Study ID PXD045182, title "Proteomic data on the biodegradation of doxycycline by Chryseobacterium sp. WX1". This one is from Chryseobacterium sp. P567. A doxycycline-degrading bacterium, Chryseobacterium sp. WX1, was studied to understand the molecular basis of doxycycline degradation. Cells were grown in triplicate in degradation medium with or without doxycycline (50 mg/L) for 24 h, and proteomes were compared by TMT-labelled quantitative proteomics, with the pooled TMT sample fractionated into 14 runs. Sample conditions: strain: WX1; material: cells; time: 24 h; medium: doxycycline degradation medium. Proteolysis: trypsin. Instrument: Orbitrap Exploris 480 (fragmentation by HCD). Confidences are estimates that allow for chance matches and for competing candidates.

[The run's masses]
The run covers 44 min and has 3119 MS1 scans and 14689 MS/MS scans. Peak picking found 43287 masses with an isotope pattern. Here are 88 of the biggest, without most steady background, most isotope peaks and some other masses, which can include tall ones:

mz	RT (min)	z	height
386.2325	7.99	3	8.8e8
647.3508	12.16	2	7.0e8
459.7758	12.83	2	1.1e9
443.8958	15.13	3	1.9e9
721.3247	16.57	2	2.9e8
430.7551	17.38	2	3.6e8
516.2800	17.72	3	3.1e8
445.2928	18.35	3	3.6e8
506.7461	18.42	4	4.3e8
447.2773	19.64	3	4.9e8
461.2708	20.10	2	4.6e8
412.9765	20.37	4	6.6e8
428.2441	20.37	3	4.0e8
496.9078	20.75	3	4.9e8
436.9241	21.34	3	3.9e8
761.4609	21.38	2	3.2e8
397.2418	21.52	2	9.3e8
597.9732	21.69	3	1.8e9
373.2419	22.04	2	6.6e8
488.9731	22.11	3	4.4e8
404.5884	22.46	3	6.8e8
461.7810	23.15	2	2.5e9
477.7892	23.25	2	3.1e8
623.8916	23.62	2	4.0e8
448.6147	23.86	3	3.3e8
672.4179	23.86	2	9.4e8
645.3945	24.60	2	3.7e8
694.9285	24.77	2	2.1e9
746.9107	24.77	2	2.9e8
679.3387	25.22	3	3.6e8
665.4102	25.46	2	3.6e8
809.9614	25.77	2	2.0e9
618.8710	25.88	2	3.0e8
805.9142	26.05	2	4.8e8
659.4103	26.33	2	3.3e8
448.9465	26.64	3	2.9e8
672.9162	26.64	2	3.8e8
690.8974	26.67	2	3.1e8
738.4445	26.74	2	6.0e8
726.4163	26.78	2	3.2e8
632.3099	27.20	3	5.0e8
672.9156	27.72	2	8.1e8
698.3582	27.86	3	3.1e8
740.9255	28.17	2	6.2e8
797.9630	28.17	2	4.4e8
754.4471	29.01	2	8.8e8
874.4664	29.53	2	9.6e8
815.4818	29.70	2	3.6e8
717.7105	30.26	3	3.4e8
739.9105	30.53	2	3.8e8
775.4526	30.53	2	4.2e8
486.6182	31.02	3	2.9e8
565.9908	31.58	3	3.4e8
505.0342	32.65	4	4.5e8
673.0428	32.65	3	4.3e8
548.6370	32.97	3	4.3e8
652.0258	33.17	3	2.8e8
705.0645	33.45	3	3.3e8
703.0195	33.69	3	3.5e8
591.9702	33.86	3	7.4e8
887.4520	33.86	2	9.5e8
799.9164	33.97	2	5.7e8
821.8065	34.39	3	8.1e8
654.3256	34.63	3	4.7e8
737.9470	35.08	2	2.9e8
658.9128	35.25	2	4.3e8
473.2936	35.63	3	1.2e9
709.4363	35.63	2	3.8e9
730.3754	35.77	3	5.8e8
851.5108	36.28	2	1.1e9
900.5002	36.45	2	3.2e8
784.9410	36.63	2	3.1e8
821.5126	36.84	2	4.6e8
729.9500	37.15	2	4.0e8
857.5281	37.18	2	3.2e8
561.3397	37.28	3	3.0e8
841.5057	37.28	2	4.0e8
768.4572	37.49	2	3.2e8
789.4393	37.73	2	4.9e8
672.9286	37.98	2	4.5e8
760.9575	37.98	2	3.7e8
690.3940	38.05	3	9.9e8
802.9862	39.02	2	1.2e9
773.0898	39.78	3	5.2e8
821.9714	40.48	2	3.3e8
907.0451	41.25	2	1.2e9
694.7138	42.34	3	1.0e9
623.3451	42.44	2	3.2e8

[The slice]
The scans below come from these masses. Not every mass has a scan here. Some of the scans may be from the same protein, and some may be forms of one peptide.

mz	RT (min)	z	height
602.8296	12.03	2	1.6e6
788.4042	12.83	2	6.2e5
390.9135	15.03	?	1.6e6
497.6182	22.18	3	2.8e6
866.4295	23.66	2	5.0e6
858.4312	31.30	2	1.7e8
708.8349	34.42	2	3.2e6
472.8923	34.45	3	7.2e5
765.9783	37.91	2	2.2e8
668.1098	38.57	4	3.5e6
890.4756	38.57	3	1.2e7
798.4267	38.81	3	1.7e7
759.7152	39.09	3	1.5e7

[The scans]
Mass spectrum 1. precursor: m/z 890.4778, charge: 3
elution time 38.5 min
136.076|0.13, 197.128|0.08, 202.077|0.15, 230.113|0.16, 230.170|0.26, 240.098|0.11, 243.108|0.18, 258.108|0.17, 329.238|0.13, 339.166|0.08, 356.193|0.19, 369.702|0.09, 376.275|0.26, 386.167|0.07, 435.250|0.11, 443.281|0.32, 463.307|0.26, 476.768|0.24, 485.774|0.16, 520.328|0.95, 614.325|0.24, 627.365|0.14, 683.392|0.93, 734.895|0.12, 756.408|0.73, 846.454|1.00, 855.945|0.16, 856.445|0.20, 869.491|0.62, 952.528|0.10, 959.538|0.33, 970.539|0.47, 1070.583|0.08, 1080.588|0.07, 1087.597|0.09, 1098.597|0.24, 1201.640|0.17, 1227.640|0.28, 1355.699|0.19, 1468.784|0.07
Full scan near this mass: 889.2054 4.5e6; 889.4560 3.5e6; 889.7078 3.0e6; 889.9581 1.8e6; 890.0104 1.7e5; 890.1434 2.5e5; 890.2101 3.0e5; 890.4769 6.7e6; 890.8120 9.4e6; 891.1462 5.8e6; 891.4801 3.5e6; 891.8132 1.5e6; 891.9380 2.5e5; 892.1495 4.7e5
Candidate sequences:
* (tmt)-VNPSELTQEQLNQLYYGSK(tmt) 0.99
Fragment assignments:
mz,ion
376.275,y(1)
463.307,y(2)
520.328,y(3)
683.392,y(4)
846.454,y(5)
959.538,y(6)
1087.597,y(7)
1201.640,y(8)
329.238,b(1)
443.281,b(2)
627.365,b(4)
756.408,b(5)
869.491,b(6)
970.539,b(7)
1098.597,b(8)
1227.640,b(9)
1355.699,b(10)
1468.784,b(11)
952.528,b(7)-H2O
1080.588,b(8)-H2O
230.113,TQ internal
240.098,QE-H2O internal
243.108,NQ internal
258.108,QE internal
356.193,QLN internal
386.167,QEQ internal
136.076,immonium Y
230.170,cleaved tag

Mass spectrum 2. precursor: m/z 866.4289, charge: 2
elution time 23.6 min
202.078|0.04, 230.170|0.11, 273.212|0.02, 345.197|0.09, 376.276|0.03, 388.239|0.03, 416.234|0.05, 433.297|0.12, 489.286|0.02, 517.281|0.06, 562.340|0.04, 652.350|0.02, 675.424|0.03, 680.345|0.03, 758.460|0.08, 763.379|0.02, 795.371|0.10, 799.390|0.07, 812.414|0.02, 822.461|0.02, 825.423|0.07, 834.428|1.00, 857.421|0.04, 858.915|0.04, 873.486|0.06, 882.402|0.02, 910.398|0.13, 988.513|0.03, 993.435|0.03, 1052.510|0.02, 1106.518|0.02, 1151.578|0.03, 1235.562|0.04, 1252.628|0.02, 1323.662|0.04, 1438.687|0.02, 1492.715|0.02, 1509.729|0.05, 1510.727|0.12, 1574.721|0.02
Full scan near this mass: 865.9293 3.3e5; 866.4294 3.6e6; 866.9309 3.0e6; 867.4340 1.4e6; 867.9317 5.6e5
Candidate sequences:
* (tmt)-DATYDDM(ox)LEGK(tmt) 0.99
Fragment assignments:
mz,ion
376.276,y(1)
433.297,y(2)
562.340,y(3)
675.424,y(4)
822.461,y(5)
1052.510,y(7)
345.197,b(1)
416.234,b(2)
517.281,b(3)
680.345,b(4)
795.371,b(5)
910.398,b(6)
758.460,y(5)-CH4SO
873.486,y(6)-CH4SO
988.513,y(7)-CH4SO
1151.578,y(8)-CH4SO
1252.628,y(9)-CH4SO
1323.662,y(10)-CH4SO
993.435,b(7)-CH4SO
1106.518,b(8)-CH4SO
1235.562,b(9)-CH4SO
388.239,a(2)
489.286,a(3)
652.350,a(4)
882.402,a(6)
834.428,precursor-CH4SO++
857.421,precursor-H2O++
230.170,cleaved tag

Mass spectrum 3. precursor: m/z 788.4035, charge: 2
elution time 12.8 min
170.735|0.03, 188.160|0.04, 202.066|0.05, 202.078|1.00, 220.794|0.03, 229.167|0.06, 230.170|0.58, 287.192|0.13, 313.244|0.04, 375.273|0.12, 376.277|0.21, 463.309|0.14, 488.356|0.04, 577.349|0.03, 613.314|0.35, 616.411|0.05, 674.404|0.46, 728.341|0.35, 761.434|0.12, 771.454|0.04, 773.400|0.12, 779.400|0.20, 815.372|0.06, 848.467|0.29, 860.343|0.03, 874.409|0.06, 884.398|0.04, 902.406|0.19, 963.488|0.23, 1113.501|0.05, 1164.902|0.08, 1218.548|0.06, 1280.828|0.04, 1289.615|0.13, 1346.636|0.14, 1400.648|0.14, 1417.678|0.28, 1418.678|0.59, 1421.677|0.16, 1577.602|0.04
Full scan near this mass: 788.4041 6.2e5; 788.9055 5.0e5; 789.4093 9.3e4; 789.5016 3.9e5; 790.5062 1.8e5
Candidate sequences:
* (tmt)-GPNDDSSPNSK(tmt) 0.99
Fragment assignments:
mz,ion
376.277,y(1)
463.309,y(2)
577.349,y(3)
674.404,y(4)
761.434,y(5)
848.467,y(6)
963.488,y(7)
1289.615,y(10)
287.192,b(1)
613.314,b(4)
728.341,b(5)
815.372,b(6)
902.406,b(7)
1113.501,b(9)
884.398,b(7)-H2O
874.409,a(7)
779.400,precursor-H2O++
230.170,cleaved tag

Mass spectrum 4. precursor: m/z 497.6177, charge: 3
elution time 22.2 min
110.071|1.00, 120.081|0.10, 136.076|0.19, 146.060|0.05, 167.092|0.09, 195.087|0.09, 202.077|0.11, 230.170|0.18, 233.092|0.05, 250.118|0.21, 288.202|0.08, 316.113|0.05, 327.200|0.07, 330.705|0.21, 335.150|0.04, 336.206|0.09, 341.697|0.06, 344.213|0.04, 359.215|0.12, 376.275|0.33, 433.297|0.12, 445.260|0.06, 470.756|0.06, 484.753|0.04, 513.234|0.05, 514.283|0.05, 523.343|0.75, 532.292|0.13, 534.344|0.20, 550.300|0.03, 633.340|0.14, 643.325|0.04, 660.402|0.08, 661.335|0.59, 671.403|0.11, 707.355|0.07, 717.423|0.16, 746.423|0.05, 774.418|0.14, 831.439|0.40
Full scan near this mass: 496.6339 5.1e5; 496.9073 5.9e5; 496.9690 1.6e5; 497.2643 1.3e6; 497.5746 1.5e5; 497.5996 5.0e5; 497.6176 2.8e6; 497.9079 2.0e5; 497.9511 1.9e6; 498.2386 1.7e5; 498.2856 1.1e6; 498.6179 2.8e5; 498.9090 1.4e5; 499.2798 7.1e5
Candidate sequences:
* (tmt)-NTSEIGHFK(tmt) 0.99
Fragment assignments:
mz,ion
376.275,y(1)
523.343,y(2)
660.402,y(3)
330.705,y(3)++
717.423,y(4)
359.215,y(4)++
344.213,b(1)
445.260,b(2)
532.292,b(3)
661.335,b(4)
774.418,b(5)
831.439,b(6)
484.753,b(7)++
514.283,b(3)-H2O
643.325,b(4)-H2O
633.340,a(4)
746.423,a(5)
167.092,GH-CO internal
195.087,GH internal
110.071,immonium H
120.081,immonium F
230.170,cleaved tag

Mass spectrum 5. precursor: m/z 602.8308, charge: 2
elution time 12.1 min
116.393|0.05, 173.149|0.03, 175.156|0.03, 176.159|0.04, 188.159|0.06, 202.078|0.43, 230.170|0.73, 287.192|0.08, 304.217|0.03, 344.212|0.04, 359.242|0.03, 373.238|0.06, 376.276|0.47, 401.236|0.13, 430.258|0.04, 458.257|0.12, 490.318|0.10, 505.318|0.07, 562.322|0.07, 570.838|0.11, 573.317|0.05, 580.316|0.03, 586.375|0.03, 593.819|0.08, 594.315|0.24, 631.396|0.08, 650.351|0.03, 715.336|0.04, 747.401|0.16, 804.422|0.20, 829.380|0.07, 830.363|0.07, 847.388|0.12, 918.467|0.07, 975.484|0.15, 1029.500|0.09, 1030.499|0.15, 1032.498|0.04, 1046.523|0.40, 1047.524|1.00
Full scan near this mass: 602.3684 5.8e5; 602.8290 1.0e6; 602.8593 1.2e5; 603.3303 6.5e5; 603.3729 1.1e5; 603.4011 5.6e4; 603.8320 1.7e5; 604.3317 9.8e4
Candidate sequences:
* (tmt)-GNGPC(cam)NK(tmt) 0.99
Fragment assignments:
mz,ion
376.276,y(1)
490.318,y(2)
650.351,y(3)
747.401,y(4)
804.422,y(5)
918.467,y(6)
287.192,b(1)
401.236,b(2)
458.257,b(3)
715.336,b(5)
829.380,b(6)
373.238,a(2)
430.258,a(3)
593.819,precursor-H2O++
594.315,precursor-NH3++
230.170,cleaved tag

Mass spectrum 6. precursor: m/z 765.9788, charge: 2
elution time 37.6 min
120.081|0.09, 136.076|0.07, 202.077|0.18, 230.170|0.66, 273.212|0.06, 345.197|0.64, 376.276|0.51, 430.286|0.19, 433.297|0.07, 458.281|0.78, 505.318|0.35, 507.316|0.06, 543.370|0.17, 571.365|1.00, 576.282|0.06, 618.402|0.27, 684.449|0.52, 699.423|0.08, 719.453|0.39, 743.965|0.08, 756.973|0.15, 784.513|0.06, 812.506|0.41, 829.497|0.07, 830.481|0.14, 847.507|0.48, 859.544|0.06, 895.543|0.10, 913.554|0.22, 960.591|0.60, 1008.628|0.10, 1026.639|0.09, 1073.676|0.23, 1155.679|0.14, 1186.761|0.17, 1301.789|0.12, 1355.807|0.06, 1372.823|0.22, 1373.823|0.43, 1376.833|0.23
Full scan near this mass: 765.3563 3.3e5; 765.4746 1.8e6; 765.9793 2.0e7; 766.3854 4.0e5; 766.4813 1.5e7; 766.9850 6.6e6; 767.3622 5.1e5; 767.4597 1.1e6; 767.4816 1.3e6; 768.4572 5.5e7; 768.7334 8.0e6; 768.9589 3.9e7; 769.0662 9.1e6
Candidate sequences:
* (tmt)-DLIIQTIEK(tmt) 0.99
Fragment assignments:
mz,ion
376.276,y(1)
505.318,y(2)
618.402,y(3)
719.453,y(4)
847.507,y(5)
960.591,y(6)
1073.676,y(7)
1186.761,y(8)
345.197,b(1)
458.281,b(2)
571.365,b(3)
684.449,b(4)
812.506,b(5)
913.554,b(6)
1026.639,b(7)
1155.679,b(8)
829.497,y(5)-H2O
830.481,y(5)-NH3
895.543,b(6)-H2O
1008.628,b(7)-H2O
430.286,a(2)
543.370,a(3)
784.513,a(5)
756.973,precursor-H2O++
230.170,cleaved tag

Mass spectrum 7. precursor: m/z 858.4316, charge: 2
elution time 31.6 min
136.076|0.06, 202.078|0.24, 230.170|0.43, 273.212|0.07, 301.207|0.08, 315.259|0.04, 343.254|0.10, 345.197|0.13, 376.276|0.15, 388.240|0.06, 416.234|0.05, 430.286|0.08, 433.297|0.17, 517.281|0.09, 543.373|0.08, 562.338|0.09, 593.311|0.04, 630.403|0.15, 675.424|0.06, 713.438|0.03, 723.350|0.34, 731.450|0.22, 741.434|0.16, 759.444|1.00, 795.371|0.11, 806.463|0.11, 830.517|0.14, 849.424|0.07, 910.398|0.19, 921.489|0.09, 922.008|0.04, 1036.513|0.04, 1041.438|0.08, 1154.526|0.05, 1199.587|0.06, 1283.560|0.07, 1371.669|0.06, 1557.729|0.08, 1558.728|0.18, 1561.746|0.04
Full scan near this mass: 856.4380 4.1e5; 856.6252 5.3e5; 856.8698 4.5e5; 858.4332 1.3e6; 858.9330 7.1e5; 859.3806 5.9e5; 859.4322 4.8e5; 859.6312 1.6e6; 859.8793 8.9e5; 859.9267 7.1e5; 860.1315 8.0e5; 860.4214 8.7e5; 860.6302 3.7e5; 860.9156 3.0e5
Relative to scan 2, the neutral mass is about 15.99 Da lighter. Shared peaks include that scan's b(2), b(3), b(5), b(6), y(1), y(2), y(3) and y(4). Shifted by that mass: that scan's y(5) to 806.463, y(7) to 1036.513.
Candidate sequences:
* (tmt)-DATYDDMLEGK(tmt) 0.99
Fragment assignments:
mz,ion
376.276,y(1)
433.297,y(2)
562.338,y(3)
675.424,y(4)
806.463,y(5)
921.489,y(6)
1036.513,y(7)
1199.587,y(8)
1371.669,y(10)
345.197,b(1)
416.234,b(2)
517.281,b(3)
795.371,b(5)
910.398,b(6)
1041.438,b(7)
1154.526,b(8)
1283.560,b(9)
388.240,a(2)
849.424,precursor-H2O++
136.076,immonium Y
230.170,cleaved tag

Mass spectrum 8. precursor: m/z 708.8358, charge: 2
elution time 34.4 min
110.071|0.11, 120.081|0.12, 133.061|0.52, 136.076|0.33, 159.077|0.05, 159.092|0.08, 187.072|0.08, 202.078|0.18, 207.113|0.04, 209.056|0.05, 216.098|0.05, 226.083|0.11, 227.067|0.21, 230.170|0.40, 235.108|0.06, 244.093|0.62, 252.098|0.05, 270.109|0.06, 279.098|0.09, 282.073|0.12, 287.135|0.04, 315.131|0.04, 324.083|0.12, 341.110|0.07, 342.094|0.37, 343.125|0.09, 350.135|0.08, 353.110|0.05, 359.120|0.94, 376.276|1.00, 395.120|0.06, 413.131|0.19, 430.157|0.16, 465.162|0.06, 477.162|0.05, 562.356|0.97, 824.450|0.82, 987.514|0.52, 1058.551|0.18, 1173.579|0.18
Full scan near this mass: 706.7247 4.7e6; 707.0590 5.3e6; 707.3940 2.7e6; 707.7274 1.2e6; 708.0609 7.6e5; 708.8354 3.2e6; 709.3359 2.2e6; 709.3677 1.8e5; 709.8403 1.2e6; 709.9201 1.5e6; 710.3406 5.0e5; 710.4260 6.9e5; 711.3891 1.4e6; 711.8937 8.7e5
Candidate sequences:
* DQDAYDFWK(tmt) 0.99
Fragment assignments:
mz,ion
376.276,y(1)
562.356,y(2)
824.450,y(4)
987.514,y(5)
1058.551,y(6)
1173.579,y(7)
244.093,b(2)
359.120,b(3)
430.157,b(4)
226.083,b(2)-H2O
227.067,b(2)-NH3
341.110,b(3)-H2O
342.094,b(3)-NH3
413.131,b(4)-NH3
216.098,a(2)
159.077,DA-CO internal
187.072,DA internal
207.113,AY-CO internal
235.108,AY internal
279.098,YD internal
315.131,QDA internal
350.135,DAY internal
465.162,DAYD internal
120.081,immonium F
136.076,immonium Y
159.092,immonium W
230.170,cleaved tag

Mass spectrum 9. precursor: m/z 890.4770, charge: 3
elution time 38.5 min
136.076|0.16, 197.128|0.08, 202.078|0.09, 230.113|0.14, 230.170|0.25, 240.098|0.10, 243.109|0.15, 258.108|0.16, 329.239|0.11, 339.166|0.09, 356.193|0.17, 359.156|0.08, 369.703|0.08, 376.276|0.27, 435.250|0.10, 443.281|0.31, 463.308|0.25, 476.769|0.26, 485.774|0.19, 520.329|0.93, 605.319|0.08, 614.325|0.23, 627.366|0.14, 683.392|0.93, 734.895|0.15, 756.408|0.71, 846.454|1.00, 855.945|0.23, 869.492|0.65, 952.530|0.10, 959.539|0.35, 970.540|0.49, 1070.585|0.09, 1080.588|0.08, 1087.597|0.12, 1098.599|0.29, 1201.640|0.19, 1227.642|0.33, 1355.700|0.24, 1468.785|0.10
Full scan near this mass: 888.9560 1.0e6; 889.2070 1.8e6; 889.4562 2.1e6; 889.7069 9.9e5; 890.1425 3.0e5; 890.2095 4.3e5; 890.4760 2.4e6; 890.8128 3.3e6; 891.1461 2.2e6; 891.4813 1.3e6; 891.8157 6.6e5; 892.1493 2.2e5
Same precursor as scan 1 and at about the same time. The peaks in common include that scan's y(1), y(2), y(3), y(4), y(5), y(6), y(7) and y(8).
Candidate sequences:
* (tmt)-VNPSELTQEQLNQLYYGSK(tmt) 0.99
Fragment assignments:
mz,ion
376.276,y(1)
463.308,y(2)
520.329,y(3)
683.392,y(4)
846.454,y(5)
959.539,y(6)
1087.597,y(7)
1201.640,y(8)
329.239,b(1)
443.281,b(2)
627.366,b(4)
756.408,b(5)
869.492,b(6)
970.540,b(7)
1098.599,b(8)
1227.642,b(9)
1355.700,b(10)
1468.785,b(11)
952.530,b(7)-H2O
1080.588,b(8)-H2O
230.113,TQ internal
240.098,QE-H2O internal
243.109,NQ internal
258.108,QE internal
356.193,QLN internal
359.156,TQE internal
136.076,immonium Y
230.170,cleaved tag

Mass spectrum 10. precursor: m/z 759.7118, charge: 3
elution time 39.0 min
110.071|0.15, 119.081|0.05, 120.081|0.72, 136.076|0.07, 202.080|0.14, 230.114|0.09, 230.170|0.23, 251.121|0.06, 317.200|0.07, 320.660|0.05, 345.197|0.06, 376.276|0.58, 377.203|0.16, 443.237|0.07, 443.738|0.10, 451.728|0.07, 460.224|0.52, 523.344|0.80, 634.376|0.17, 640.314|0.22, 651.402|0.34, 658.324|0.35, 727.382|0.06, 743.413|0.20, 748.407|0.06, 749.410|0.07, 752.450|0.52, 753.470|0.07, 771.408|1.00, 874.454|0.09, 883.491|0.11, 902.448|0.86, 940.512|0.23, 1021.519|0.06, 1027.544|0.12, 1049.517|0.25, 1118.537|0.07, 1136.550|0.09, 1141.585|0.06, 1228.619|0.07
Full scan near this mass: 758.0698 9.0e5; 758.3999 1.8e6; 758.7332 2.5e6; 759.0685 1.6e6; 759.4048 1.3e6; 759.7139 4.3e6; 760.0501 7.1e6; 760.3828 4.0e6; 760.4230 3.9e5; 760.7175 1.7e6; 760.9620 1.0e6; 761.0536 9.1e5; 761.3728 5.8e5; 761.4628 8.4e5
Candidate sequences:
* (tmt)-DDPTLMFSNSGMTQFK(tmt) 0.99
Fragment assignments:
mz,ion
376.276,y(1)
523.344,y(2)
651.402,y(3)
752.450,y(4)
883.491,y(5)
940.512,y(6)
1027.544,y(7)
1141.585,y(8)
1228.619,y(9)
345.197,b(1)
460.224,b(2)
658.324,b(4)
771.408,b(5)
902.448,b(6)
1049.517,b(7)
1136.550,b(8)
634.376,y(3)-NH3
640.314,b(4)-H2O
1118.537,b(8)-H2O
317.200,a(1)
743.413,a(5)
874.454,a(6)
1021.519,a(7)
202.080,SN internal
230.114,TQ internal
120.081,immonium F
230.170,cleaved tag

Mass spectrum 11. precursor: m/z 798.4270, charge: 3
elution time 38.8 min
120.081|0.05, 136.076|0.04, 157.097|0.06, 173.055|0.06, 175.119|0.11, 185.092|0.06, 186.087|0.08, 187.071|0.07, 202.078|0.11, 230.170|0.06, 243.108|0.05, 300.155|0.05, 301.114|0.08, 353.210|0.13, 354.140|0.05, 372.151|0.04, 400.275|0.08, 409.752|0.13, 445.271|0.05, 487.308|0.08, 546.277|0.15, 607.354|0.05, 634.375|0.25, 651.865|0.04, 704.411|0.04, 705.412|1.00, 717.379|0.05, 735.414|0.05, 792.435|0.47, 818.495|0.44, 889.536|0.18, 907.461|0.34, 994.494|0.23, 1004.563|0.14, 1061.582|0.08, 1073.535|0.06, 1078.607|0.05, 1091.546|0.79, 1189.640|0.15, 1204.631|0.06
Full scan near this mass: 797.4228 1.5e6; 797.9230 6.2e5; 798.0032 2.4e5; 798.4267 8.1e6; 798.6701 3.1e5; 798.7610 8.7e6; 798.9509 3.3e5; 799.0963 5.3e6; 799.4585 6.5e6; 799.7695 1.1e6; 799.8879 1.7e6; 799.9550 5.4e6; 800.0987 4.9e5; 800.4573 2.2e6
Candidate sequences:
* (tmt)-AVSFAIADGQLPSN(deam)GGAGYVIR 0.99
Fragment assignments:
mz,ion
175.119,y(1)
607.354,y(5)
735.414,y(7)
792.435,y(8)
907.461,y(9)
994.494,y(10)
1091.546,y(11)
546.277,y(11)++
1204.631,y(12)
400.275,b(2)
487.308,b(3)
634.375,b(4)
705.412,b(5)
818.495,b(6)
889.536,b(7)
1004.563,b(8)
1061.582,b(9)
1189.640,b(10)
1073.535,y(11)-H2O
157.097,PS-CO internal
173.055,DG internal
185.092,PS internal
186.087,GQ internal
187.071,AD internal
243.108,GGAG internal
300.155,IAD internal
301.114,DGQ internal
372.151,ADGQ internal
120.081,immonium F
136.076,immonium Y
230.170,cleaved tag

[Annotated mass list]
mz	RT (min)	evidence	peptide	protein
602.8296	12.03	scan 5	(tmt)-GNGPC(cam)NK(tmt)	1,2-phenylacetyl-CoA epoxidase subunit A (A0A411DSI6)
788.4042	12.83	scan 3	(tmt)-GPNDDSSPNSK(tmt)	1,2-phenylacetyl-CoA epoxidase subunit A (A0A411DSI6)
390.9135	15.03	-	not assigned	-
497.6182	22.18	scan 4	(tmt)-NTSEIGHFK(tmt)	alaS
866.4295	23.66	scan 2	(tmt)-DATYDDM(ox)LEGK(tmt)	1,2-phenylacetyl-CoA epoxidase subunit A (A0A411DSI6)
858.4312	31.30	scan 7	(tmt)-DATYDDMLEGK(tmt)	1,2-phenylacetyl-CoA epoxidase subunit A (A0A411DSI6)
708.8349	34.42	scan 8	DQDAYDFWK(tmt)	a variant or close relative of alaS
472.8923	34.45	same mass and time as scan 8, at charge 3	DQDAYDFWK(tmt)	a variant or close relative of alaS
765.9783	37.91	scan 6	(tmt)-DLIIQTIEK(tmt)	DUF4919 domain-containing protein (A0A411DHP5)
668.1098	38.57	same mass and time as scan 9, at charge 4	(tmt)-VNPSELTQEQLNQLYYGSK(tmt)	DUF4919 domain-containing protein (A0A411DHP5)
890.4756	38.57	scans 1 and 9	(tmt)-VNPSELTQEQLNQLYYGSK(tmt)	DUF4919 domain-containing protein (A0A411DHP5)
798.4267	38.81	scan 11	(tmt)-AVSFAIADGQLPSN(deam)GGAGYVIR	alaS
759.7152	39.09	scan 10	(tmt)-DDPTLMFSNSGMTQFK(tmt)	alaS

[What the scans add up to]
- Scans 1, 6 and 9: 2 peptides of DUF4919 domain-containing protein (EU348_01215, A0A411DHP5, Chryseobacterium indologenes). These scans cover residues 47-65 and 141-149 of its 217 residues.
- Scans 2, 3, 5 and 7: 3 peptides of 1,2-phenylacetyl-CoA epoxidase subunit A (EU348_20025, A0A411DSI6, Chryseobacterium indologenes). These scans cover residues 95-105, 200-210 and 274-280 of its 312 residues.
- Scans 4, 8, 10 and 11: 4 peptides of Alanine--tRNA ligase (alaS, A0AAD0Z382, Chryseobacterium indologenes) or of its close relatives.